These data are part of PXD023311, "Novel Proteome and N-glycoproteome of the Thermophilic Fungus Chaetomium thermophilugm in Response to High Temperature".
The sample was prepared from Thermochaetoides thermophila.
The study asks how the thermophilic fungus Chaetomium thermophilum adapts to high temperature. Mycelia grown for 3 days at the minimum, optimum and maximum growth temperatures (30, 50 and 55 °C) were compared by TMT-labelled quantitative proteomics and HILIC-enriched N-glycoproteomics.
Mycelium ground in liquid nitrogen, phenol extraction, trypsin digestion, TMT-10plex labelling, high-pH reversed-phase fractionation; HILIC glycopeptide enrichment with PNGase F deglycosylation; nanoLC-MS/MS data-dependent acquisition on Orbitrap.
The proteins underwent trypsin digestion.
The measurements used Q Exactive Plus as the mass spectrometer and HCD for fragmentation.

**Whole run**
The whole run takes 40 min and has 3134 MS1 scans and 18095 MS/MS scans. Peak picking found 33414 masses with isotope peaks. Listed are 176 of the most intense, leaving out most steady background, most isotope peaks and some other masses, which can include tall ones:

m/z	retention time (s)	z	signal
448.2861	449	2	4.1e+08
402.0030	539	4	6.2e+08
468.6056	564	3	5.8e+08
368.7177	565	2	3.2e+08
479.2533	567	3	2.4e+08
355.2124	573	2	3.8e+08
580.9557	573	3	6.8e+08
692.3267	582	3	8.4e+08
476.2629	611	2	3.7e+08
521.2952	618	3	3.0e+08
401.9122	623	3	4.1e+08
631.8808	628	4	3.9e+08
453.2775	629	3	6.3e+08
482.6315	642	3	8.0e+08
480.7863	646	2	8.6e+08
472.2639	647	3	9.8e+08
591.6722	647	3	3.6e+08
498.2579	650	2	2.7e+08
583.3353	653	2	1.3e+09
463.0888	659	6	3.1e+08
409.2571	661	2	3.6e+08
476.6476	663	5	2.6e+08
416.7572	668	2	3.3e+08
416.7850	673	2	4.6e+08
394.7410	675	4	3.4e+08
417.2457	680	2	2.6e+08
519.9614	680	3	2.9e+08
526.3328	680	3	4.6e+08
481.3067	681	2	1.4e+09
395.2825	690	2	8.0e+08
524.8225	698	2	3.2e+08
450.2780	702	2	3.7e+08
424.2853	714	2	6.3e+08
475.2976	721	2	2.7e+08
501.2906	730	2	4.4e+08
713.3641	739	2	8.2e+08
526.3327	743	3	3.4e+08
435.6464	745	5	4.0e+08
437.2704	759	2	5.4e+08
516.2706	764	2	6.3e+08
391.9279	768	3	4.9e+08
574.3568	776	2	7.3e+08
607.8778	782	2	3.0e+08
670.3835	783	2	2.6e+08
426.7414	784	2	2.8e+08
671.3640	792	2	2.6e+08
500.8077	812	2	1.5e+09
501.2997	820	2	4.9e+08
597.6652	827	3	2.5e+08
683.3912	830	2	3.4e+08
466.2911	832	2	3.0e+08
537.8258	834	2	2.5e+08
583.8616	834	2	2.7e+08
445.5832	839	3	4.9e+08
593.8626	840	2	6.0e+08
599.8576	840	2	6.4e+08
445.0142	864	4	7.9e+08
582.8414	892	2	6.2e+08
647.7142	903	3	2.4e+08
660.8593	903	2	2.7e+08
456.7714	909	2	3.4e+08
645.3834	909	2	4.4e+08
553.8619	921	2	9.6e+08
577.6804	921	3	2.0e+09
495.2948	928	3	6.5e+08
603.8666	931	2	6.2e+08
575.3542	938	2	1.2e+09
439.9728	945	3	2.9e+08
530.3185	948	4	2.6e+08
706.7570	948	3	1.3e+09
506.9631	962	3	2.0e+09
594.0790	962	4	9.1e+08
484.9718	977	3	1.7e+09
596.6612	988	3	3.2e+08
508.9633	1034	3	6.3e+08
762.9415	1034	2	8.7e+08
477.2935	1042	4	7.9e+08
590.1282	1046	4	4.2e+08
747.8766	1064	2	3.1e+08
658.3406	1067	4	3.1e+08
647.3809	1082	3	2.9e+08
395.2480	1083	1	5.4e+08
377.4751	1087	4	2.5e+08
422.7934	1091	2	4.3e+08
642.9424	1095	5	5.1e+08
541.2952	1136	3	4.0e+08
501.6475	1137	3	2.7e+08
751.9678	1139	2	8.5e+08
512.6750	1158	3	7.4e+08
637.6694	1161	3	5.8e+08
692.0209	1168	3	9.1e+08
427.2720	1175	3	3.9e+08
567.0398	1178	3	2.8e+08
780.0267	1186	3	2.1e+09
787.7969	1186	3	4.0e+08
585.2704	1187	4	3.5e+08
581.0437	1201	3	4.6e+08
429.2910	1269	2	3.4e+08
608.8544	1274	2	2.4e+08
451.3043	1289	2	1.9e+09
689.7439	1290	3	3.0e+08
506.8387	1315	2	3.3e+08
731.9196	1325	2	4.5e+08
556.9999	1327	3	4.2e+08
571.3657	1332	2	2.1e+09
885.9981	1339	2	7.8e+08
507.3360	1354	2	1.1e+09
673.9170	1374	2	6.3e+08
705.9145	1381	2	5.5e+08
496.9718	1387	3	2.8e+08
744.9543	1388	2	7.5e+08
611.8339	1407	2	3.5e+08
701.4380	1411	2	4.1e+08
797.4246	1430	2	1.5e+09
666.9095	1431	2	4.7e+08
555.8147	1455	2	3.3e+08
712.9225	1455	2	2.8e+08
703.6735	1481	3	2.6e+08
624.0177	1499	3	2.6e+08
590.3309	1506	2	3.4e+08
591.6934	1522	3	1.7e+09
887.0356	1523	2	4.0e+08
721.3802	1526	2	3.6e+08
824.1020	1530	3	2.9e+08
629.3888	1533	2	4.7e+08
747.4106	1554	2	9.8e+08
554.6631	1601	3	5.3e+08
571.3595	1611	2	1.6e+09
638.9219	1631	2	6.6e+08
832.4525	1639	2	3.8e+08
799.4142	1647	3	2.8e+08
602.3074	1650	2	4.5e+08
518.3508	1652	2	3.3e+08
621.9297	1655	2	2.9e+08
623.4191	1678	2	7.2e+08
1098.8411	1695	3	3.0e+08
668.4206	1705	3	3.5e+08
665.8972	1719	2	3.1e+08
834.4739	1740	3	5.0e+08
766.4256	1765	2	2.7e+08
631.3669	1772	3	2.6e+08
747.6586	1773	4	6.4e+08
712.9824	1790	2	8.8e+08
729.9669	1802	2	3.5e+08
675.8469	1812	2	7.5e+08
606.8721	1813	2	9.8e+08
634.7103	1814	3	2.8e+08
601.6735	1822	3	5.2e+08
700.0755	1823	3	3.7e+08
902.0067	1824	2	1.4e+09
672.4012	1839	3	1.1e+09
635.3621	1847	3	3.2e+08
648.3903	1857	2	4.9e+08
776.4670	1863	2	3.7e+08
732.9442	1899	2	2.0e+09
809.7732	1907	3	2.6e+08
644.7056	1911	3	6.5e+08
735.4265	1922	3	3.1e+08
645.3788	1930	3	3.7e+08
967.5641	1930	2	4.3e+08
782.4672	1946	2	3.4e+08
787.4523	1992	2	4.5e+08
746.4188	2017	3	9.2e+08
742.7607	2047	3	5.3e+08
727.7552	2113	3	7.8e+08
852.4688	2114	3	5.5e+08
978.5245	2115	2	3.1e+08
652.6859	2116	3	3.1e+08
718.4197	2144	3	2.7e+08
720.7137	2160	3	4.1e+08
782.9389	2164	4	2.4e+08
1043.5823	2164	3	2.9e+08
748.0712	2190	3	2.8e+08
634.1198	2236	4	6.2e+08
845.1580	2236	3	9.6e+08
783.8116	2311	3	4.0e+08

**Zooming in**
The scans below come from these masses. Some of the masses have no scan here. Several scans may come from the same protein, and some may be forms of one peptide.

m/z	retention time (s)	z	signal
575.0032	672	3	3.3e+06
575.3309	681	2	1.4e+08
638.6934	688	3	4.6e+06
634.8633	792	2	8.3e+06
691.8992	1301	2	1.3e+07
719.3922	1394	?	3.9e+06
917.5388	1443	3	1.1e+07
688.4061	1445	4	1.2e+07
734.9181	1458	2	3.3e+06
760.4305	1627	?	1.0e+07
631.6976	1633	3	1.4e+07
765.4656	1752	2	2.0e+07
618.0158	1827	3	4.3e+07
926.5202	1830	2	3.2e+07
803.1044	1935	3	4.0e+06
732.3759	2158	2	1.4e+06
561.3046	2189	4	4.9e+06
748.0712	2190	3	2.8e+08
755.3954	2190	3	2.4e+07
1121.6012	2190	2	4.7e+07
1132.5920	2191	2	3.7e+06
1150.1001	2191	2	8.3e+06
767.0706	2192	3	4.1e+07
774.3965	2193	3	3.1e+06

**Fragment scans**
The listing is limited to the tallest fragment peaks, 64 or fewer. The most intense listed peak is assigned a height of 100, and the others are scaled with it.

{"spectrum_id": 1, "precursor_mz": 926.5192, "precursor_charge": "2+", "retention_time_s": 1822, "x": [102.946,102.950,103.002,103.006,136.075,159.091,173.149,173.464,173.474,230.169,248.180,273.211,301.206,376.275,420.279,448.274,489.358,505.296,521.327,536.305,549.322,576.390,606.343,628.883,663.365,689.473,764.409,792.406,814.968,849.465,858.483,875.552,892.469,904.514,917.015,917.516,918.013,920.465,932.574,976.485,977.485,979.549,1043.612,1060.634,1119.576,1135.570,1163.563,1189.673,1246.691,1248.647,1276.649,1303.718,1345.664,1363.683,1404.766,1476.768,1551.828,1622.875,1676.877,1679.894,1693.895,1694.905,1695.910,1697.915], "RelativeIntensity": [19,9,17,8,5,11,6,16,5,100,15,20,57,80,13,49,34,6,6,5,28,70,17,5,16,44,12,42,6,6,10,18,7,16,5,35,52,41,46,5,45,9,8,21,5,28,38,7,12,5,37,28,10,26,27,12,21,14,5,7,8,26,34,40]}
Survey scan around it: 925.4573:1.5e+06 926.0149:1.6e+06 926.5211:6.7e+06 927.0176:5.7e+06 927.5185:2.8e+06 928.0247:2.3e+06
Interpretation: [TMT6plex]-AFTGGEQGWLSLK[TMT6plex], 99%
Ion assignments: 376.275 (y(1)), 489.358 (y(2)), 576.390 (y(3)), 689.473 (y(4)), 875.552 (y(5)), 932.574 (y(6)), 1060.634 (y(7)), 1189.673 (y(8)), 1246.691 (y(9)), 1303.718 (y(10)), 1404.766 (y(11)), 1551.828 (y(12)), 301.206 (b(1)), 448.274 (b(2)), 549.322 (b(3)), 606.343 (b(4)), 663.365 (b(5)), 792.406 (b(6)), 920.465 (b(7)), 977.485 (b(8)), 1163.563 (b(9)), 1276.649 (b(10)), 1363.683 (b(11)), 1476.768 (b(12)), 1043.612 (y(7)-NH3), 1345.664 (b(11)-H2O), 273.211 (a(1)), 420.279 (a(2)), 521.327 (a(3)), 764.409 (a(6)), 892.469 (a(7)), 1135.570 (a(9)), 1248.647 (a(10)), 917.516 (precursor-H2O^2), 918.013 (precursor-NH3^2), 159.091 (imm. W), 230.169 (whole tag)

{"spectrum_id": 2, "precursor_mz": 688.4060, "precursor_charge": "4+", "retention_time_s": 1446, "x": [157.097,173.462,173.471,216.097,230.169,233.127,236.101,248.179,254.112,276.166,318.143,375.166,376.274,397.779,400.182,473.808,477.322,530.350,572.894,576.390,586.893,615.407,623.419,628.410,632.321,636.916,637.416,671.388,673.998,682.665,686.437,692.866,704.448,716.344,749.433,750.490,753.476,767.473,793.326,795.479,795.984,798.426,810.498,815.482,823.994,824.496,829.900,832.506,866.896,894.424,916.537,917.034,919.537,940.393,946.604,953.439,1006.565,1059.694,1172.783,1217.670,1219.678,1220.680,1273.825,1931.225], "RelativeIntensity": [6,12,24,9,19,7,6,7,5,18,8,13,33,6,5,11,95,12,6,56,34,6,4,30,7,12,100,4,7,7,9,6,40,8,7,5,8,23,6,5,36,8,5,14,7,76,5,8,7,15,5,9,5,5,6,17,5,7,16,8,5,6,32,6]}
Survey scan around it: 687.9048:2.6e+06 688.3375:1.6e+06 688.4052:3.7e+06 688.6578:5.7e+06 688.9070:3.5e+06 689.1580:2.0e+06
Interpretation: [TMT6plex]-K[TMT6plex]YPVLLTPYGGPSSQQVTK[TMT6plex], 99%
Ion assignments: 376.274 (y(1)), 477.322 (y(2)), 576.390 (y(3)), 704.448 (y(4)), 832.506 (y(5)), 919.537 (y(6)), 1006.565 (y(7)), 1217.670 (y(10)), 750.490 (b(2)), 946.604 (b(4)), 473.808 (b(4)^2), 1059.694 (b(5)), 530.350 (b(5)^2), 1172.783 (b(6)), 586.893 (b(6)^2), 1273.825 (b(7)), 637.416 (b(7)^2), 767.473 (b(9)^2), 795.984 (b(10)^2), 824.496 (b(11)^2), 916.537 (b(13)^2), 686.437 (y(4)-H2O), 815.482 (y(5)-NH3), 628.410 (b(7)-H2O^2), 216.097 (internal-SQ), 318.143 (internal-PYG), 375.166 (internal-PYGG), 400.182 (internal-PSSQ), 230.169 (whole tag), 917.034 (b(13)^2 M+1)

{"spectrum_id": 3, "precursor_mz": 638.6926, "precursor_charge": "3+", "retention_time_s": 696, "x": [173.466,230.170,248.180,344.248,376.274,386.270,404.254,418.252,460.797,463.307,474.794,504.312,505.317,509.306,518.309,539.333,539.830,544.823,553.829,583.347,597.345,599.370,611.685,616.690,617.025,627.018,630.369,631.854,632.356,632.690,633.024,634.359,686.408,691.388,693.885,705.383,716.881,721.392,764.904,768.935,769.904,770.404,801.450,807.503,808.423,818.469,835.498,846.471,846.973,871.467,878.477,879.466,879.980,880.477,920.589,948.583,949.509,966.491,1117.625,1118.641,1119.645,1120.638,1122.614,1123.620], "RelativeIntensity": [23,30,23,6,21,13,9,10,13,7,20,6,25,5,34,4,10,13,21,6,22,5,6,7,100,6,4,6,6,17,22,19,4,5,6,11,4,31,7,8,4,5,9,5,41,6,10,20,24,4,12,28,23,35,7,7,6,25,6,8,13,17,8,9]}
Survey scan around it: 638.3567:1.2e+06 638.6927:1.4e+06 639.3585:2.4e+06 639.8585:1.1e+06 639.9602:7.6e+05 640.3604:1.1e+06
Interpretation: [TMT6plex]-RPPPSALSASSEEK[TMT6plex], 99%
Ion assignments: 376.274 (y(1)), 505.317 (y(2)), 634.359 (y(3)), 721.392 (y(4)), 808.423 (y(5)), 879.466 (y(6)), 966.491 (y(7)), 764.904 (y(13)^2), 386.270 (b(1)), 835.498 (b(6)), 418.252 (b(6)^2), 948.583 (b(7)), 474.794 (b(7)^2), 518.309 (b(8)^2), 553.829 (b(9)^2), 597.345 (b(10)^2), 705.383 (b(12)^2), 769.904 (b(13)^2), 818.469 (b(6)-NH3), 509.306 (b(8)-H2O^2), 544.823 (b(9)-H2O^2), 631.854 (b(11)-H2O^2), 807.503 (a(6)), 920.589 (a(7)), 632.690 (precursor-H2O^3), 633.024 (precursor-NH3^3), 230.170 (whole tag), 632.356 (b(11)-H2O^2 M+1), 770.404 (b(13)^2 M+1)

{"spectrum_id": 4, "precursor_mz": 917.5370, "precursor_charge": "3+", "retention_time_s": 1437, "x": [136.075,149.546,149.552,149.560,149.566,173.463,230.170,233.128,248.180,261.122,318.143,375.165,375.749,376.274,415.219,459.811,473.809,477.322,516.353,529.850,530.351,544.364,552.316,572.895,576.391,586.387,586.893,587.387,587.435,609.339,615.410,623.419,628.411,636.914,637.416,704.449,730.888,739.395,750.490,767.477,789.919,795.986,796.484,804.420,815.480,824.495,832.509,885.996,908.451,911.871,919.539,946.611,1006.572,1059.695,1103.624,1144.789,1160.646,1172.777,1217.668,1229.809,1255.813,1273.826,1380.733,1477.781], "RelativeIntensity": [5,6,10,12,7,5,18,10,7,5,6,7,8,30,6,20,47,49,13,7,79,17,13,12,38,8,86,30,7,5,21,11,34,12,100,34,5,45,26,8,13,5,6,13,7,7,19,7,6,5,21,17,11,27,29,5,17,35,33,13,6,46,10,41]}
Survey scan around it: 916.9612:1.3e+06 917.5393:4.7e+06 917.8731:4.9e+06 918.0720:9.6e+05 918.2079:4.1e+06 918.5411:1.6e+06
Same neutral mass as scan 2, in a different charge state and at about the same time. Shared peaks include that scan's y(1), y(2), y(3), y(4), y(5), y(6), y(7) and y(10).
Interpretation: [TMT6plex]-K[TMT6plex]YPVLLTPYGGPSSQQVTK[TMT6plex], 99%
Ion assignments: 376.274 (y(1)), 477.322 (y(2)), 576.391 (y(3)), 704.449 (y(4)), 832.509 (y(5)), 919.539 (y(6)), 1006.572 (y(7)), 1103.624 (y(8)), 552.316 (y(8)^2), 1160.646 (y(9)), 1217.668 (y(10)), 609.339 (y(10)^2), 1380.733 (y(11)), 1477.781 (y(12)), 739.395 (y(12)^2), 789.919 (y(13)^2), 750.490 (b(2)), 375.749 (b(2)^2), 946.611 (b(4)), 473.809 (b(4)^2), 1059.695 (b(5)), 530.351 (b(5)^2), 1172.777 (b(6)), 586.893 (b(6)^2), 1273.826 (b(7)), 637.416 (b(7)^2), 767.477 (b(9)^2), 795.986 (b(10)^2), 824.495 (b(11)^2), 815.480 (y(5)-NH3), 730.888 (y(12)-NH3^2), 1255.813 (b(7)-H2O), 628.411 (b(7)-H2O^2), 1144.789 (a(6)), 911.871 (precursor-NH3^3), 233.128 (internal-YP-CO), 261.122 (internal-YP), 318.143 (internal-PYG), 375.165 (internal-PYGG), 136.075 (imm. Y), 230.170 (whole tag), 796.484 (b(10)^2 M+1)

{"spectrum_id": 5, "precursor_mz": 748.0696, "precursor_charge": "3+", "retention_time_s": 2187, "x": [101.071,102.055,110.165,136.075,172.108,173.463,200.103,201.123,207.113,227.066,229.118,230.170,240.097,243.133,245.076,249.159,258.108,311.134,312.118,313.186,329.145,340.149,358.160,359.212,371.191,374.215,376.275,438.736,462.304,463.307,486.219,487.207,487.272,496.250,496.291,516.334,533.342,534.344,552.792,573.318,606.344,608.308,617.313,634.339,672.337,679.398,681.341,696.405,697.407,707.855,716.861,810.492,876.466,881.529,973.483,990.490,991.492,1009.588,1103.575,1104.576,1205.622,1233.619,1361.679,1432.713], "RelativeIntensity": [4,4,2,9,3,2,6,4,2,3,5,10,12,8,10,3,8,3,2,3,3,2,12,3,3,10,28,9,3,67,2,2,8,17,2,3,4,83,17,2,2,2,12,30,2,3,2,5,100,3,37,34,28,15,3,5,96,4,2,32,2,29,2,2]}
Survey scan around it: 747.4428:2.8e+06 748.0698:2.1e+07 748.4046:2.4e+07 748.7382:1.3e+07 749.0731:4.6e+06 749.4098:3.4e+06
Interpretation: [TMT6plex]-EQFLEDLEQALYASK[TMT6plex], 99%
Ion assignments: 376.275 (y(1)), 463.307 (y(2)), 534.344 (y(3)), 697.407 (y(4)), 810.492 (y(5)), 881.529 (y(6)), 1009.588 (y(7)), 359.212 (b(1)), 487.272 (b(2)), 634.339 (b(3)), 876.466 (b(5)), 991.492 (b(6)), 1104.576 (b(7)), 1233.619 (b(8)), 1361.679 (b(9)), 1432.713 (b(10)), 516.334 (y(3)-H2O), 679.398 (y(4)-H2O), 496.291 (y(7)-H2O^2), 617.313 (b(3)-NH3), 973.483 (b(6)-H2O), 606.344 (a(3)), 1205.622 (a(8)), 172.108 (internal-QA-CO), 200.103 (internal-QA), 201.123 (internal-DL-CO), 227.066 (internal-ED-H2O), 229.118 (internal-DL), 240.097 (internal-EQ-H2O), 243.133 (internal-LE), 245.076 (internal-ED), 258.108 (internal-EQ), 311.134 (internal-EQA-H2O), 313.186 (internal-QAL), 329.145 (internal-EQA), 340.149 (internal-LED-H2O), 358.160 (internal-LED), 371.191 (internal-LEQ), 486.219 (internal-DLEQ), 101.071 (imm. Q), 102.055 (imm. E), 136.075 (imm. Y), 230.170 (whole tag)

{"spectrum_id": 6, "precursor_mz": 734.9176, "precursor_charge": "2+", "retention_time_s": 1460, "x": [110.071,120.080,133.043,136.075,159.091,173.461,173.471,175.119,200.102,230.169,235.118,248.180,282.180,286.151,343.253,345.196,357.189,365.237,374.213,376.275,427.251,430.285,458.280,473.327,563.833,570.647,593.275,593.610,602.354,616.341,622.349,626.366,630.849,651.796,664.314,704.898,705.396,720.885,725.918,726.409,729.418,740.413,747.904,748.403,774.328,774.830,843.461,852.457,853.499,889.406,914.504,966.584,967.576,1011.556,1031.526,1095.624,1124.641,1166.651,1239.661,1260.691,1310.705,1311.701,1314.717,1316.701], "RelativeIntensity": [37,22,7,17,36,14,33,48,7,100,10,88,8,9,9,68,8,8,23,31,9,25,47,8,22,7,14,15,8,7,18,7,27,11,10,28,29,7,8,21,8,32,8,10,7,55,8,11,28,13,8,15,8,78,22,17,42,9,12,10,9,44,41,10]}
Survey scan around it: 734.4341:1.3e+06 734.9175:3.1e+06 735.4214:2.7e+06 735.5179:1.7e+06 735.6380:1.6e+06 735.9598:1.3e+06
Interpretation: [TMT6plex]-DLPANLLQ[Deamidated]AQR, 99%
Ion assignments: 175.119 (y(1)), 374.213 (y(3)), 616.341 (y(5)), 729.418 (y(6)), 843.461 (y(7)), 914.504 (y(8)), 1011.556 (y(9)), 1124.641 (y(10)), 345.196 (b(1)), 458.280 (b(2)), 626.366 (b(4)), 740.413 (b(5)), 853.499 (b(6)), 966.584 (b(7)), 1095.624 (b(8)), 1166.651 (b(9)), 286.151 (y(2)-NH3), 357.189 (y(3)-NH3), 430.285 (a(2)), 725.918 (precursor-H2O^2), 726.409 (precursor-NH3^2), 282.180 (internal-LPA), 427.251 (internal-LLQ[Deamidated]A), 230.169 (whole tag)

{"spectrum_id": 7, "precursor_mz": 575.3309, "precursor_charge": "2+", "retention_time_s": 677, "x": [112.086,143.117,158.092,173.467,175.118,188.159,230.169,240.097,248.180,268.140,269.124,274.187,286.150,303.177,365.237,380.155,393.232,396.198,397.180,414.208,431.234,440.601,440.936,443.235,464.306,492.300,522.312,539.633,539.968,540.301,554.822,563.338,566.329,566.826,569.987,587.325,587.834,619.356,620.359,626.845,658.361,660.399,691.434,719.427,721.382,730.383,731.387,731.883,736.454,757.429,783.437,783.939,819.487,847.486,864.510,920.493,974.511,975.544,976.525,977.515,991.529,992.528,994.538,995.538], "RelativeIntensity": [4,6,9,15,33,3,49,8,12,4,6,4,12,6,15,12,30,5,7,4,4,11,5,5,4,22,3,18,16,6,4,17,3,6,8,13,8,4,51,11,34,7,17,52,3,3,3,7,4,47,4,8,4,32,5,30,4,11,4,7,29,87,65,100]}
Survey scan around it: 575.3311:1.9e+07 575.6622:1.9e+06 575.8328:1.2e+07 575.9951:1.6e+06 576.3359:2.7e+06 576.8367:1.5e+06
Interpretation: [TMT6plex]-YVAGVQQR, 99%
Ion assignments: 175.118 (y(1)), 303.177 (y(2)), 431.234 (y(3)), 587.325 (y(5)), 658.361 (y(6)), 757.429 (y(7)), 393.232 (b(1)), 492.300 (b(2)), 563.338 (b(3)), 620.359 (b(4)), 719.427 (b(5)), 847.486 (b(6)), 975.544 (b(7)), 158.092 (y(1)-NH3), 286.150 (y(2)-NH3), 414.208 (y(3)-NH3), 365.237 (a(1)), 464.306 (a(2)), 691.434 (a(5)), 819.487 (a(6)), 566.329 (precursor-H2O^2), 112.086 (imm. R-NH3), 230.169 (whole tag)

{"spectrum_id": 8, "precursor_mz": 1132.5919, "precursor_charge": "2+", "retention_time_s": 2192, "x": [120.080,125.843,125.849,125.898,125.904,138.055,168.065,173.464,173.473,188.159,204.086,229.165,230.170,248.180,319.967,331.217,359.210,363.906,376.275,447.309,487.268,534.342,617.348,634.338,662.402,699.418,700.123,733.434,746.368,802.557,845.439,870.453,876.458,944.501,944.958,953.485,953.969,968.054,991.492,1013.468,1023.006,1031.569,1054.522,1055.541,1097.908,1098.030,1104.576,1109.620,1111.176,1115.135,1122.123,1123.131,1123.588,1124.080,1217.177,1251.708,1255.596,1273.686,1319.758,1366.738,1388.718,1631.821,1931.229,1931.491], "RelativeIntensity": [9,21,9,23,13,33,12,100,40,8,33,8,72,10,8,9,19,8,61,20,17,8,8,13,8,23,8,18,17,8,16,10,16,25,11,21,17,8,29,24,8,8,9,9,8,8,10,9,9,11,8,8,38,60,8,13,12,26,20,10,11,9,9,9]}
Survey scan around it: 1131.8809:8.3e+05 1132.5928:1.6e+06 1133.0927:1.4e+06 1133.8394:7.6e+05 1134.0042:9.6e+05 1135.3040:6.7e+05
Against scan 5, this peptide measures about 21.98 Da heavier. Recurring here: that scan's b(1), b(2), b(3), b(5), b(6), b(7), y(1) and y(3). Shifted by that mass: scan 5's b(8) to 1255.596.
Interpretation: [TMT6plex]-EQFLEDLEQALYASK[TMT6plex] with a sodium ion in place of a proton (+21.982 Da) (unlocalised), 90%
Ion assignments: 376.275 (y(1)), 534.342 (y(3)), 1273.686 (y(9)), 1388.718 (y(10)), 953.485 (y(14)^2), 359.210 (b(1)), 487.268 (b(2)), 634.338 (b(3)), 876.458 (b(5)), 991.492 (b(6)), 1104.576 (b(7)), 1255.596 (b(8)), 331.217 (a(1)), 1123.588 (precursor-H2O^2), 1124.080 (precursor-NH3^2), 120.080 (imm. F), 230.170 (whole tag)

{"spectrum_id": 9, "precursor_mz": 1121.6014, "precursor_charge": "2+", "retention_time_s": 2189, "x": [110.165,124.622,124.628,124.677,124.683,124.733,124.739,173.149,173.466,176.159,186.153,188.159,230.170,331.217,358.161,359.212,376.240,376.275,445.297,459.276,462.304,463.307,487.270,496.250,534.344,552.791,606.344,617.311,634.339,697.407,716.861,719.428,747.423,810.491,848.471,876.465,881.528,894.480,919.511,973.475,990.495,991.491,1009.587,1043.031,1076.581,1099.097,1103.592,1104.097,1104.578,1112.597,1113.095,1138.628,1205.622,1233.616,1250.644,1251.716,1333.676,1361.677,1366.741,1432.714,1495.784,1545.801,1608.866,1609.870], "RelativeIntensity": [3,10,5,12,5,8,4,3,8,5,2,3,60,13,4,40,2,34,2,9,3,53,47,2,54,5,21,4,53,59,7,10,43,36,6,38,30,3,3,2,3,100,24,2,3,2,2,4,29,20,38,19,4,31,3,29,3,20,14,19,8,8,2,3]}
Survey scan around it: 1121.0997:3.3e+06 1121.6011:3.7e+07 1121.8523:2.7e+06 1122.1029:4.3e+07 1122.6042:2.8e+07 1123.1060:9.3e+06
Same neutral mass as scan 5, in a different charge state and at about the same time. Shared peaks include scan 5's b(10), y(1), y(2), y(3), y(4), y(5), y(6) and y(7).
Interpretation: [TMT6plex]-EQFLEDLEQALYASK[TMT6plex], 99%
Ion assignments: 376.275 (y(1)), 463.307 (y(2)), 534.344 (y(3)), 697.407 (y(4)), 810.491 (y(5)), 881.528 (y(6)), 1009.587 (y(7)), 1138.628 (y(8)), 1251.716 (y(9)), 1366.741 (y(10)), 1495.784 (y(11)), 1608.866 (y(12)), 359.212 (b(1)), 487.270 (b(2)), 634.339 (b(3)), 747.423 (b(4)), 876.465 (b(5)), 991.491 (b(6)), 1104.578 (b(7)), 1233.616 (b(8)), 1361.677 (b(9)), 1432.714 (b(10)), 1545.801 (b(11)), 445.297 (y(2)-H2O), 617.311 (b(3)-NH3), 973.475 (b(6)-H2O), 331.217 (a(1)), 459.276 (a(2)), 606.344 (a(3)), 719.428 (a(4)), 848.471 (a(5)), 1076.581 (a(7)), 1205.622 (a(8)), 1333.676 (a(9)), 1112.597 (precursor-H2O^2), 1113.095 (precursor-NH3^2), 358.161 (internal-LED), 230.170 (whole tag), 1609.870 (y(12) M+1)

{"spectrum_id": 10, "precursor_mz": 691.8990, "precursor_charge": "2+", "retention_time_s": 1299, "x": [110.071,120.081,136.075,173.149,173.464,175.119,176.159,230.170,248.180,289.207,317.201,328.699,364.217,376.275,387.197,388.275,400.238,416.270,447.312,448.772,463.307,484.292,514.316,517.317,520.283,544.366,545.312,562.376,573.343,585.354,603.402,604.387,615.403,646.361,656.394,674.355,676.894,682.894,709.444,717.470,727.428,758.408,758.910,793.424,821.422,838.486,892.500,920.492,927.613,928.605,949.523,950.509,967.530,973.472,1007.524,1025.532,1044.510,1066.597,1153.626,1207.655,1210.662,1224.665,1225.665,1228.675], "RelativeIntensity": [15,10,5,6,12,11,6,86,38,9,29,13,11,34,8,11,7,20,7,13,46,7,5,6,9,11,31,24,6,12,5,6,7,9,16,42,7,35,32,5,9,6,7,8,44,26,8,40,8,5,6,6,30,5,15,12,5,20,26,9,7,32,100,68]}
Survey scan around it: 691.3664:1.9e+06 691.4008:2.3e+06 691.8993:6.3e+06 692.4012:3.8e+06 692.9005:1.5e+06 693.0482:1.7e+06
Interpretation: [TMT6plex]-SVEEFVSK[TMT6plex], 99%
Ion assignments: 376.275 (y(1)), 463.307 (y(2)), 562.376 (y(3)), 709.444 (y(4)), 838.486 (y(5)), 967.530 (y(6)), 1066.597 (y(7)), 317.201 (b(1)), 416.270 (b(2)), 545.312 (b(3)), 674.355 (b(4)), 821.422 (b(5)), 920.492 (b(6)), 1007.524 (b(7)), 544.366 (y(3)-H2O), 949.523 (y(6)-H2O), 950.509 (y(6)-NH3), 289.207 (a(1)), 388.275 (a(2)), 517.317 (a(3)), 646.361 (a(4)), 793.424 (a(5)), 892.500 (a(6)), 682.894 (precursor-H2O^2), 120.081 (imm. F), 230.170 (whole tag)

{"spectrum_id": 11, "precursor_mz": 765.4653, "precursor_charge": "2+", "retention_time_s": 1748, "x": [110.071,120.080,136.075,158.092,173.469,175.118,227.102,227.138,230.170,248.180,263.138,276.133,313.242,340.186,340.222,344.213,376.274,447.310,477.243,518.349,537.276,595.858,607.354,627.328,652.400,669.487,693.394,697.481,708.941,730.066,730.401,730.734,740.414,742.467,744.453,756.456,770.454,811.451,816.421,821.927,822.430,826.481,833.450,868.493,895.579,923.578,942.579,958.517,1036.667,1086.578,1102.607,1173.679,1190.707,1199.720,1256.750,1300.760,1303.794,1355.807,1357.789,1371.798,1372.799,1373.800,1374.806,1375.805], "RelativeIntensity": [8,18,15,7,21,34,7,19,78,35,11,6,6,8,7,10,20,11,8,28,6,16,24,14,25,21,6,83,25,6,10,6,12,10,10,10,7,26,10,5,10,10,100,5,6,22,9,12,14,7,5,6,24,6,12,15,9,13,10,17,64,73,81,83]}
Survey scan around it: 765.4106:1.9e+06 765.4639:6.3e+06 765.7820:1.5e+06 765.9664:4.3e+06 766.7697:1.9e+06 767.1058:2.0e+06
Interpretation: [Acetyl]-ALLK[TMT6plex]PELYGVR, 99%
Ion assignments: 175.118 (y(1)), 607.354 (y(5)), 833.450 (y(7)), 1190.707 (y(8)), 595.858 (y(8)^2), 1303.794 (y(9)), 652.400 (y(9)^2), 708.941 (y(10)^2), 227.138 (b(2)), 340.222 (b(3)), 697.481 (b(4)), 923.578 (b(6)), 1036.667 (b(7)), 1199.720 (b(8)), 1256.750 (b(9)), 1355.807 (b(10)), 158.092 (y(1)-NH3), 477.243 (y(4)-NH3), 816.421 (y(7)-NH3), 1173.679 (y(8)-NH3), 669.487 (a(4)), 895.579 (a(6)), 756.456 (precursor-H2O^2), 340.186 (internal-PEL), 136.075 (imm. Y), 230.170 (whole tag)

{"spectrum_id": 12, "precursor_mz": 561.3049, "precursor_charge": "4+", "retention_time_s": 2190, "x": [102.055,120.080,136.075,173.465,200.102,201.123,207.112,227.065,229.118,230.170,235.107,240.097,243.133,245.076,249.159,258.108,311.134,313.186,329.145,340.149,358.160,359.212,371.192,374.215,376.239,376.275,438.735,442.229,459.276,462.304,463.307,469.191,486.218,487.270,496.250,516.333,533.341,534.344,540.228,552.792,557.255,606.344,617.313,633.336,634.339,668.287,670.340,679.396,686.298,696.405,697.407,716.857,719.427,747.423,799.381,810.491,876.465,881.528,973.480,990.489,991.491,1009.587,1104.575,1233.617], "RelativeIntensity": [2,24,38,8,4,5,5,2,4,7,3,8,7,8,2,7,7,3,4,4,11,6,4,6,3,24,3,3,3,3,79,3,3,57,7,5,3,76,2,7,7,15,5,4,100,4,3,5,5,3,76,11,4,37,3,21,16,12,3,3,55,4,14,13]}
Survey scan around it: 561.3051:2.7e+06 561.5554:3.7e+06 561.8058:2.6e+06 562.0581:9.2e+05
Same neutral mass as scan 9, at another charge and at about the same time. The peaks in common include scan 9's b(8), y(1), y(2), y(3), y(4), y(5), y(6) and y(7).
Interpretation: [TMT6plex]-EQFLEDLEQALYASK[TMT6plex], 99%
Ion assignments: 376.275 (y(1)), 463.307 (y(2)), 534.344 (y(3)), 697.407 (y(4)), 810.491 (y(5)), 881.528 (y(6)), 1009.587 (y(7)), 359.212 (b(1)), 487.270 (b(2)), 634.339 (b(3)), 747.423 (b(4)), 876.465 (b(5)), 991.491 (b(6)), 1104.575 (b(7)), 1233.617 (b(8)), 516.333 (y(3)-H2O), 679.396 (y(4)-H2O), 617.313 (b(3)-NH3), 973.480 (b(6)-H2O), 459.276 (a(2)), 606.344 (a(3)), 719.427 (a(4)), 200.102 (internal-QA), 201.123 (internal-DL-CO), 207.112 (internal-YA-CO), 227.065 (internal-ED-H2O), 229.118 (internal-DL), 235.107 (internal-YA), 240.097 (internal-EQ-H2O), 243.133 (internal-LE), 245.076 (internal-ED), 258.108 (internal-EQ), 311.134 (internal-EQA-H2O), 313.186 (internal-QAL), 329.145 (internal-EQA), 340.149 (internal-LED-H2O), 358.160 (internal-LED), 371.192 (internal-LEQ), 442.229 (internal-LEQA), 486.218 (internal-DLEQ), 102.055 (imm. E), 120.080 (imm. F), 136.075 (imm. Y), 230.170 (whole tag)

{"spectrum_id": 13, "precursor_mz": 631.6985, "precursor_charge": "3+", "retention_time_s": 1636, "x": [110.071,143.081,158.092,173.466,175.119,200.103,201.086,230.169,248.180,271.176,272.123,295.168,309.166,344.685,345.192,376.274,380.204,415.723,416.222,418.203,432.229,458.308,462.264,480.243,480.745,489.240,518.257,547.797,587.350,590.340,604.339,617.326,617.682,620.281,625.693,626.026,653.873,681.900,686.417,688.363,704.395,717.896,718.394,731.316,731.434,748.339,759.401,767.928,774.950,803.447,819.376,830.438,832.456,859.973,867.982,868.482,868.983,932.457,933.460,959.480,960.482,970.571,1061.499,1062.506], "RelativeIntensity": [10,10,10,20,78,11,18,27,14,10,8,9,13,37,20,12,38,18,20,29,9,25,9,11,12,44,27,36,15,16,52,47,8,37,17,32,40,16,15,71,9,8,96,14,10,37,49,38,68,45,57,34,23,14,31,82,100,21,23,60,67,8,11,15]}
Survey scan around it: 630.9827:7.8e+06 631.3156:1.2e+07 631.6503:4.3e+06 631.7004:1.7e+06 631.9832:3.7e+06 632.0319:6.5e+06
Interpretation: not identified
A peptide near this m/z would explain some peaks: [TMT6plex]-GC[Carbamidomethyl]AVAAAELAQMAGADR, charge 3, m/z 630.98; its peaks: 175.119 (y(1)), 418.203 (y(4)), 489.240 (y(5)), 518.257 (b(3)), 617.326 (b(4)), 620.281 (y(6)), 688.363 (b(5)), 748.339 (y(7)), 759.401 (b(6)), 819.376 (y(8)), 830.438 (b(7)), 932.457 (y(9)), 959.480 (b(8)), 1061.499 (y(10))

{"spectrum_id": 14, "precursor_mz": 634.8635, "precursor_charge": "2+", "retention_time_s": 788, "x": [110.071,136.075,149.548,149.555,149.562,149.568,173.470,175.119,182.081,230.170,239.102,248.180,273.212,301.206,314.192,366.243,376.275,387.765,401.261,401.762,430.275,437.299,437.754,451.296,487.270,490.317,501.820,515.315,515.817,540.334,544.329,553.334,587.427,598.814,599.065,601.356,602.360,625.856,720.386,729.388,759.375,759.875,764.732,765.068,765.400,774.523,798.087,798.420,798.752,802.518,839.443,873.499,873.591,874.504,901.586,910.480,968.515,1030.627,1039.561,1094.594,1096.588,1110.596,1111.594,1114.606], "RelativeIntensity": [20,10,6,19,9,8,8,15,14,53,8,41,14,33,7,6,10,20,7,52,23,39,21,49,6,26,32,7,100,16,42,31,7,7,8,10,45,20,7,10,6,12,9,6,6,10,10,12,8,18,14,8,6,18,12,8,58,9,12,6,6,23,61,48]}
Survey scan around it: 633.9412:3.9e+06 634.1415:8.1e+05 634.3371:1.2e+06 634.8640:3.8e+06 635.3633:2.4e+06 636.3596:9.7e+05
Interpretation: [TMT6plex]-APAAPSDALAR, 98%
Ion assignments: 175.119 (y(1)), 430.275 (y(4)), 729.388 (y(7)), 968.515 (y(10)), 301.206 (b(1)), 540.334 (b(4)), 839.443 (b(7)), 910.480 (b(8)), 1094.594 (b(10)), 273.212 (a(1)), 625.856 (precursor-H2O^2), 230.170 (whole tag)

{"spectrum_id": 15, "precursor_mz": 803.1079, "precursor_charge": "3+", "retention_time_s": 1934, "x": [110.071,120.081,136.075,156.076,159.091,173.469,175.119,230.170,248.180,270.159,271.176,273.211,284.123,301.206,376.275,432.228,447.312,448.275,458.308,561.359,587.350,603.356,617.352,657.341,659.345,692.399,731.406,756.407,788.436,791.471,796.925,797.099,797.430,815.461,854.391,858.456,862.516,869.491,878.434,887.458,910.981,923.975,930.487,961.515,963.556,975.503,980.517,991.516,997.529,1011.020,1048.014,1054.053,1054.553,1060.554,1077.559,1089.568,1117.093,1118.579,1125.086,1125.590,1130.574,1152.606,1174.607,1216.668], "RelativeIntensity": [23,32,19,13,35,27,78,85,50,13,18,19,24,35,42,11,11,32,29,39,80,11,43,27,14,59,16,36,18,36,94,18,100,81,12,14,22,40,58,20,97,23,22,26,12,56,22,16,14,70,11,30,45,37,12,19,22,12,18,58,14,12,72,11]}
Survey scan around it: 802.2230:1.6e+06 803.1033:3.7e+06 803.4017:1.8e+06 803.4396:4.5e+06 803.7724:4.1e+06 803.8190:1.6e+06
Interpretation: [TMT6plex]-AFIMVATNRPFDLDEAVLR, 90%
Ion assignments: 175.119 (y(1)), 458.308 (y(4)), 587.350 (y(5)), 815.461 (y(7)), 930.487 (y(8)), 1077.559 (y(9)), 1174.607 (y(10)), 858.456 (y(15)^2), 923.975 (y(16)^2), 980.517 (y(17)^2), 1054.053 (y(18)^2), 301.206 (b(1)), 448.275 (b(2)), 561.359 (b(3)), 692.399 (b(4)), 791.471 (b(5)), 963.556 (b(7)), 617.352 (b(9)^2), 796.925 (b(12)^2), 910.981 (b(14)^2), 975.503 (b(15)^2), 1011.020 (b(16)^2), 1060.554 (b(17)^2), 1117.093 (b(18)^2), 271.176 (y(2)-NH3), 657.341 (y(11)-NH3^2), 1216.668 (b(9)-NH3), 273.211 (a(1)), 797.099 (precursor-H2O^3), 797.430 (precursor-NH3^3), 120.081 (imm. F), 230.170 (whole tag), 1054.553 (y(18)^2 M+1)

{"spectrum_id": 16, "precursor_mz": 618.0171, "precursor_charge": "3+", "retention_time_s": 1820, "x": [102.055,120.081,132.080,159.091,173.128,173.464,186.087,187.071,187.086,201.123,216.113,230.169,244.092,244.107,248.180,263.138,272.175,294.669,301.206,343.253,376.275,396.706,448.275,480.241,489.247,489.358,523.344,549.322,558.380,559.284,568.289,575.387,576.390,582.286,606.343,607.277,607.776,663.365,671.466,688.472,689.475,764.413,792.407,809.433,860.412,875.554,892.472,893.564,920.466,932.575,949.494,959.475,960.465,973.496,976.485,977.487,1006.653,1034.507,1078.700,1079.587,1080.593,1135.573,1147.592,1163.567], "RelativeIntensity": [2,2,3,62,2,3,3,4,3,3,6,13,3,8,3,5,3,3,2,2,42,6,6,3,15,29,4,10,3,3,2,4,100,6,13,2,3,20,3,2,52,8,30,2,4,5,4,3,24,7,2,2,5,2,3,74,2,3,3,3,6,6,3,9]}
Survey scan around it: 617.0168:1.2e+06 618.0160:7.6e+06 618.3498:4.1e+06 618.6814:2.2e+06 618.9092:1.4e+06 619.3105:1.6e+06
The same neutral mass as scan 1, in a different charge state and at about the same time. Recurring here: that scan's b(8), b(9), y(1), y(2), y(3), y(4), y(5) and y(6).
Interpretation: [TMT6plex]-AFTGGEQGWLSLK[TMT6plex], 99%
Ion assignments: 376.275 (y(1)), 489.358 (y(2)), 576.390 (y(3)), 689.475 (y(4)), 875.554 (y(5)), 932.575 (y(6)), 301.206 (b(1)), 448.275 (b(2)), 549.322 (b(3)), 606.343 (b(4)), 663.365 (b(5)), 792.407 (b(6)), 920.466 (b(7)), 977.487 (b(8)), 1163.567 (b(9)), 558.380 (y(3)-H2O), 671.466 (y(4)-H2O), 959.475 (b(8)-H2O), 960.465 (b(8)-NH3), 764.413 (a(6)), 892.472 (a(7)), 949.494 (a(8)), 1135.573 (a(9)), 173.128 (internal-LS-CO), 186.087 (internal-QG), 187.071 (internal-GE), 201.123 (internal-LS), 216.113 (internal-GW-CO), 244.092 (internal-GGE), 244.107 (internal-GW), 102.055 (imm. E), 120.081 (imm. F), 159.091 (imm. W), 230.169 (whole tag)

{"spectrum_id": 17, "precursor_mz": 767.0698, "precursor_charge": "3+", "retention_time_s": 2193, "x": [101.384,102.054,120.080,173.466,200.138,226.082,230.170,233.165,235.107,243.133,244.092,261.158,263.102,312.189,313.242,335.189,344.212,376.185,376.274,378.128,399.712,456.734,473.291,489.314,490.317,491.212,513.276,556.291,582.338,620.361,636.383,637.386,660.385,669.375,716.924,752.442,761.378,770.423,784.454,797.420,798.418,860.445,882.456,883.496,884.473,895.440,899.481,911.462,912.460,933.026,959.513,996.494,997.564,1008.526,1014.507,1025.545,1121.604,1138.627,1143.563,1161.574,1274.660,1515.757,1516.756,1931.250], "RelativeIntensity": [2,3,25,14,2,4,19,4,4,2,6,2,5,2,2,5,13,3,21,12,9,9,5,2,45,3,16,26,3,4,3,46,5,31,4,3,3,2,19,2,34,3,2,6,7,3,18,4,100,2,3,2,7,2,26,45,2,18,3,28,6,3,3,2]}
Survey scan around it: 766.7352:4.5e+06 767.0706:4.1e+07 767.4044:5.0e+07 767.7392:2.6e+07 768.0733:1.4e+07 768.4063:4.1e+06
Interpretation: [TMT6plex]-NPDLENLLFDDFFNK[TMT6plex], 99%
Ion assignments: 376.274 (y(1)), 490.317 (y(2)), 637.386 (y(3)), 784.454 (y(4)), 899.481 (y(5)), 1014.507 (y(6)), 1161.574 (y(7)), 1274.660 (y(8)), 344.212 (b(1)), 556.291 (b(3)), 669.375 (b(4)), 798.418 (b(5)), 912.460 (b(6)), 1025.545 (b(7)), 1138.627 (b(8)), 1515.757 (b(11)), 473.291 (y(2)-NH3), 620.361 (y(3)-NH3), 882.456 (y(5)-NH3), 996.494 (y(6)-H2O), 1143.563 (y(7)-H2O), 895.440 (b(6)-NH3), 1008.526 (b(7)-NH3), 1121.604 (b(8)-NH3), 770.423 (a(5)), 226.082 (internal-EN-H2O), 233.165 (internal-LF-CO), 235.107 (internal-FD-CO), 243.133 (internal-LE), 244.092 (internal-EN), 261.158 (internal-LF), 263.102 (internal-FD), 376.185 (internal-LFD), 378.128 (internal-FDD), 491.212 (internal-LFDD), 102.054 (imm. E), 120.080 (imm. F), 230.170 (whole tag), 1516.756 (b(11) M+1)

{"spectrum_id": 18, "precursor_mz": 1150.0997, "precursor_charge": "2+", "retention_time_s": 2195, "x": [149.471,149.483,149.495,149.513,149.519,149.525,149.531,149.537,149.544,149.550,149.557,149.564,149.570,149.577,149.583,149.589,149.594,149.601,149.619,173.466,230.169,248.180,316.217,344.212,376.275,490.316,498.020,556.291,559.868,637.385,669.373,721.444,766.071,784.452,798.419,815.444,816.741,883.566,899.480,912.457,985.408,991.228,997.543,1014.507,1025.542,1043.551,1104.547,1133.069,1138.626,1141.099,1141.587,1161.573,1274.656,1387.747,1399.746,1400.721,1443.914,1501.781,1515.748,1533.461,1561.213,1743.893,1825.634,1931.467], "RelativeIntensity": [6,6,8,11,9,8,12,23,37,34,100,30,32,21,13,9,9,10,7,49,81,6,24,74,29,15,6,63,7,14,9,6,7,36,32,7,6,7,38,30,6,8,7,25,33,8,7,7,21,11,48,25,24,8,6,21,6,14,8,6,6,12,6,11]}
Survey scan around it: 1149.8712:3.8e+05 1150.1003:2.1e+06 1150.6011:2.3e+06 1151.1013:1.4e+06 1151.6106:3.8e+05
Same neutral mass as scan 17, at another charge and at about the same time. Recurring here: that scan's y(1), y(2), y(3), y(4), y(5), y(6), y(7) and y(8).
Interpretation: [TMT6plex]-NPDLENLLFDDFFNK[TMT6plex], 99%
Ion assignments: 376.275 (y(1)), 490.316 (y(2)), 637.385 (y(3)), 784.452 (y(4)), 899.480 (y(5)), 1014.507 (y(6)), 1161.573 (y(7)), 1274.656 (y(8)), 1387.747 (y(9)), 1501.781 (y(10)), 344.212 (b(1)), 556.291 (b(3)), 669.373 (b(4)), 798.419 (b(5)), 912.457 (b(6)), 1025.542 (b(7)), 1138.626 (b(8)), 1400.721 (b(10)), 1515.748 (b(11)), 316.217 (a(1)), 997.543 (a(7)), 1141.099 (precursor-H2O^2), 1141.587 (precursor-NH3^2), 230.169 (whole tag)

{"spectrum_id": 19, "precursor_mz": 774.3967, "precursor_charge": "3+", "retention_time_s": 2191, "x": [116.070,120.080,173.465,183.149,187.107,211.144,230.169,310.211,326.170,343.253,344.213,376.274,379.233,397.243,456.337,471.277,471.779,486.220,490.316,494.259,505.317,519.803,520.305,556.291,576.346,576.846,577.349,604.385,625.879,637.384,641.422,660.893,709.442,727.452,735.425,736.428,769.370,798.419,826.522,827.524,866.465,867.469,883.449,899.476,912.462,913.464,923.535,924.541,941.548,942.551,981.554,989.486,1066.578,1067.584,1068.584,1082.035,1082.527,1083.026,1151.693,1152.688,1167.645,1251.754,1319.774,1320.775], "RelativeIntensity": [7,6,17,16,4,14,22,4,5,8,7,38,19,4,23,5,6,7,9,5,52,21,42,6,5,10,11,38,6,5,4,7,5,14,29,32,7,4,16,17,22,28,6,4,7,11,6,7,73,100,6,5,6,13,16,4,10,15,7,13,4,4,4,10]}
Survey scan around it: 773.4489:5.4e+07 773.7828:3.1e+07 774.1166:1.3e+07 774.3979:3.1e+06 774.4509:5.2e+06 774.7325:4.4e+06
Interpretation: [TMT6plex]-NPDLENLLFDDFFNK[TMT6plex], carrying a sodium ion in place of a proton (+21.982 Da) at an undetermined site, 40% / another sequence or form, 60%
Ion assignments: 376.274 (y(1)), 490.316 (y(2)), 637.384 (y(3)), 899.476 (y(5)), 883.449 (y(12)^2), 989.486 (y(14)^2), 344.213 (b(1)), 556.291 (b(3)), 798.419 (b(5)), 912.462 (b(6)), 120.080 (imm. F), 230.169 (whole tag)

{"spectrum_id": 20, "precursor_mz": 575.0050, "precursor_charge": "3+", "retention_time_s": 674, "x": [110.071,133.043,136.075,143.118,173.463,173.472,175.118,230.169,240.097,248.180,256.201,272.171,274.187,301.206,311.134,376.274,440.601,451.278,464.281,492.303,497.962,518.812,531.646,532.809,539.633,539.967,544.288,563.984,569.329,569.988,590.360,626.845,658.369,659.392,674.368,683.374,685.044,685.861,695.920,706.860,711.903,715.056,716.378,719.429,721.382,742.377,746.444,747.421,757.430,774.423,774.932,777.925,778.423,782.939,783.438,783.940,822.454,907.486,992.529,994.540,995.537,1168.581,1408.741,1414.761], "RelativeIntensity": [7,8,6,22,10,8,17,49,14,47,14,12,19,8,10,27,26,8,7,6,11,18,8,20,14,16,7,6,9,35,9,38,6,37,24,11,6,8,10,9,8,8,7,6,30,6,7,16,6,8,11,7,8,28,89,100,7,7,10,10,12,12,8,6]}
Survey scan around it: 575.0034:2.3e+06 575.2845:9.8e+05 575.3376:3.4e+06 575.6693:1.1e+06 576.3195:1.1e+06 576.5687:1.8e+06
Interpretation: [TMT6plex]-ANEK[TMT6plex]YPADK[TMT6plex], 99%
Ion assignments: 376.274 (y(1)), 659.392 (y(4)), 822.454 (y(5)), 590.360 (y(6)^2), 711.903 (y(8)^2), 301.206 (b(1)), 544.288 (b(3)), 451.278 (b(4)^2), 532.809 (b(5)^2), 674.368 (b(8)^2), 569.329 (precursor-NH3^3), 136.075 (imm. Y), 230.169 (whole tag)

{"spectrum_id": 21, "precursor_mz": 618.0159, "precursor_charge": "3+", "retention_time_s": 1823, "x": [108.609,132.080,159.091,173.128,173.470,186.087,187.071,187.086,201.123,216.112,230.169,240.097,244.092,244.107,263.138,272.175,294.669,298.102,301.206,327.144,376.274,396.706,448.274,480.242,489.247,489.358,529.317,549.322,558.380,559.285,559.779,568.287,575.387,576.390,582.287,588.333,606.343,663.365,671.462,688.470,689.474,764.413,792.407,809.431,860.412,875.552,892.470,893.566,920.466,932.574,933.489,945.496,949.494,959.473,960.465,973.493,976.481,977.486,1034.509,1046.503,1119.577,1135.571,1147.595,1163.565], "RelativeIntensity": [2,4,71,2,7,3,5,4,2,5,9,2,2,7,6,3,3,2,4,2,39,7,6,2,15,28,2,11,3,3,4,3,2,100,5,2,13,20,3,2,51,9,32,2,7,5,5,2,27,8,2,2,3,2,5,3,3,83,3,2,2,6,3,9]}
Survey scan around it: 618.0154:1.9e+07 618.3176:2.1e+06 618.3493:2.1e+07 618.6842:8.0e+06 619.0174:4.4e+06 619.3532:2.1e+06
The same neutral mass as scan 1, at another charge and at about the same time. Recurring here: that scan's b(8), b(9), y(1), y(2), y(3), y(4), y(5) and y(6).
Interpretation: [TMT6plex]-AFTGGEQGWLSLK[TMT6plex], 99%
Ion assignments: 376.274 (y(1)), 489.358 (y(2)), 576.390 (y(3)), 689.474 (y(4)), 875.552 (y(5)), 932.574 (y(6)), 301.206 (b(1)), 448.274 (b(2)), 549.322 (b(3)), 606.343 (b(4)), 663.365 (b(5)), 792.407 (b(6)), 920.466 (b(7)), 977.486 (b(8)), 1163.565 (b(9)), 558.380 (y(3)-H2O), 671.462 (y(4)-H2O), 588.333 (b(4)-H2O), 959.473 (b(8)-H2O), 960.465 (b(8)-NH3), 764.413 (a(6)), 892.470 (a(7)), 949.494 (a(8)), 1135.571 (a(9)), 173.128 (internal-LS-CO), 186.087 (internal-QG), 187.071 (internal-GE), 201.123 (internal-LS), 216.112 (internal-GW-CO), 244.092 (internal-GGE), 244.107 (internal-GW), 159.091 (imm. W), 230.169 (whole tag)

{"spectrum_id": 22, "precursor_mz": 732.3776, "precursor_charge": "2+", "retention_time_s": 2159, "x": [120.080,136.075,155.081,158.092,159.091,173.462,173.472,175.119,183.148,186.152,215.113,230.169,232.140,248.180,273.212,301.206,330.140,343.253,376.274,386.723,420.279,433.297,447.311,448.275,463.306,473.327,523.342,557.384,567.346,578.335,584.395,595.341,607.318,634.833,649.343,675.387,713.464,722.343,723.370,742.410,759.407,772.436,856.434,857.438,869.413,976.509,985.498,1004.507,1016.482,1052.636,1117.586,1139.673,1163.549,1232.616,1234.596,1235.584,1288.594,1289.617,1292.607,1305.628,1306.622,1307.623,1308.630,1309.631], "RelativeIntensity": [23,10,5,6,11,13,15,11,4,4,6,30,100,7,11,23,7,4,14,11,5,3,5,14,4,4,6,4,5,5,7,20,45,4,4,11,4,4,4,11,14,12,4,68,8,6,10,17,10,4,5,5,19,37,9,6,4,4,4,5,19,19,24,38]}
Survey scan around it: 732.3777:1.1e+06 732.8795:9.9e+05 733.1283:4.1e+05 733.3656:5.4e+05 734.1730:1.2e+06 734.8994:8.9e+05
Interpretation: [TMT6plex]-AFFFDFLDGR, 99%
Ion assignments: 175.119 (y(1)), 232.140 (y(2)), 607.318 (y(5)), 722.343 (y(6)), 869.413 (y(7)), 1016.482 (y(8)), 1163.549 (y(9)), 301.206 (b(1)), 448.275 (b(2)), 595.341 (b(3)), 742.410 (b(4)), 857.438 (b(5)), 1004.507 (b(6)), 1117.586 (b(7)), 1232.616 (b(8)), 158.092 (y(1)-NH3), 215.113 (y(2)-NH3), 330.140 (y(3)-NH3), 273.212 (a(1)), 420.279 (a(2)), 567.346 (a(3)), 976.509 (a(6)), 723.370 (precursor-H2O^2), 120.080 (imm. F), 230.169 (whole tag)

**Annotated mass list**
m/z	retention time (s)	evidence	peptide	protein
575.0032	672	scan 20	[TMT6plex]-ANEK[TMT6plex]YPADK[TMT6plex]	6-phosphogluconate dehydrogenase, decarboxylating (G0SEZ8)
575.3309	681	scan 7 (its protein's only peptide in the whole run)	[TMT6plex]-YVAGVQQR	Proteasome subunit alpha type (G0SHF6) (rests on one peptide)
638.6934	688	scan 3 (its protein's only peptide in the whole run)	[TMT6plex]-RPPPSALSASSEEK[TMT6plex]	Dihydrofolate reductase (G0S5Q8) (rests on one peptide)
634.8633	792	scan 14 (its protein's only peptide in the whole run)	[TMT6plex]-APAAPSDALAR	Uncharacterized protein (G0SDY8) (rests on one peptide)
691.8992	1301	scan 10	[TMT6plex]-SVEEFVSK[TMT6plex]	6-phosphogluconate dehydrogenase, decarboxylating (G0SEZ8)
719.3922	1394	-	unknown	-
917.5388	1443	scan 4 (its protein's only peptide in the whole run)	[TMT6plex]-K[TMT6plex]YPVLLTPYGGPSSQQVTK[TMT6plex]	Probable dipeptidyl-aminopeptidase B (G0S3Y9) (rests on one peptide)
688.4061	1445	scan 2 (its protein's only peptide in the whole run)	[TMT6plex]-K[TMT6plex]YPVLLTPYGGPSSQQVTK[TMT6plex]	Probable dipeptidyl-aminopeptidase B (G0S3Y9) (rests on one peptide)
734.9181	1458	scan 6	[TMT6plex]-DLPANLLQ[Deamidated]AQR	6-phosphogluconate dehydrogenase, decarboxylating (G0SEZ8)
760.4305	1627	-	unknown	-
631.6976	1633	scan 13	unknown	-
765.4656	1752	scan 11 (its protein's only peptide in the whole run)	[Acetyl]-ALLK[TMT6plex]PELYGVR	Protein farnesyltransferase/geranylgeranyltransferase type-1 subunit alpha (G0SG91) (rests on one peptide)
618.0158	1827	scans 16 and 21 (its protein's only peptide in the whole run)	[TMT6plex]-AFTGGEQGWLSLK[TMT6plex]	NADH-cytochrome b5 reductase (G0SF05) (rests on one peptide)
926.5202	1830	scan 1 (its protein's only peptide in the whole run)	[TMT6plex]-AFTGGEQGWLSLK[TMT6plex]	NADH-cytochrome b5 reductase (G0SF05) (rests on one peptide)
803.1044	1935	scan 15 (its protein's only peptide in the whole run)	[TMT6plex]-AFIMVATNRPFDLDEAVLR	AAA+ ATPase domain-containing protein (G0RZ07) (rests on one peptide)
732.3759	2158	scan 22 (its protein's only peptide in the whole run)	[TMT6plex]-AFFFDFLDGR	CDP-diacylglycerol--serine O-phosphatidyltransferase (G0SB42) (rests on one peptide)
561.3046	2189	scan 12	[TMT6plex]-EQFLEDLEQALYASK[TMT6plex]	6-phosphogluconate dehydrogenase, decarboxylating (G0SEZ8)
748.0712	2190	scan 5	[TMT6plex]-EQFLEDLEQALYASK[TMT6plex]	6-phosphogluconate dehydrogenase, decarboxylating (G0SEZ8)
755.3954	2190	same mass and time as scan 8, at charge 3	[TMT6plex]-EQFLEDLEQALYASK[TMT6plex] with a sodium ion in place of a proton (+21.982 Da) (unlocalised)	6-phosphogluconate dehydrogenase, decarboxylating (G0SEZ8)
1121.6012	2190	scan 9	[TMT6plex]-EQFLEDLEQALYASK[TMT6plex]	6-phosphogluconate dehydrogenase, decarboxylating (G0SEZ8)
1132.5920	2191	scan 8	[TMT6plex]-EQFLEDLEQALYASK[TMT6plex] with a sodium ion in place of a proton (+21.982 Da); the site is not settled	6-phosphogluconate dehydrogenase, decarboxylating (G0SEZ8)
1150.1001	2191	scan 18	[TMT6plex]-NPDLENLLFDDFFNK[TMT6plex]	6-phosphogluconate dehydrogenase, decarboxylating (G0SEZ8)
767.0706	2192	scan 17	[TMT6plex]-NPDLENLLFDDFFNK[TMT6plex]	6-phosphogluconate dehydrogenase, decarboxylating (G0SEZ8)
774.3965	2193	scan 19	[TMT6plex]-NPDLENLLFDDFFNK[TMT6plex] with a sodium ion in place of a proton (+21.982 Da) (unlocalised) (only a guess)	6-phosphogluconate dehydrogenase, decarboxylating (G0SEZ8), if the peptide is right

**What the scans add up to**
- Scans 5, 6, 8, 9, 10, 12, 17, 18 and 20: 5 peptides of 6-phosphogluconate dehydrogenase, decarboxylating (CTHT_0060270, G0SEZ8, Chaetomium thermophilum). These scans cover residues 95-102, 355-369, 421-435, 475-485 and 500-508 of its 528 residues. Scan 19 may belong here too.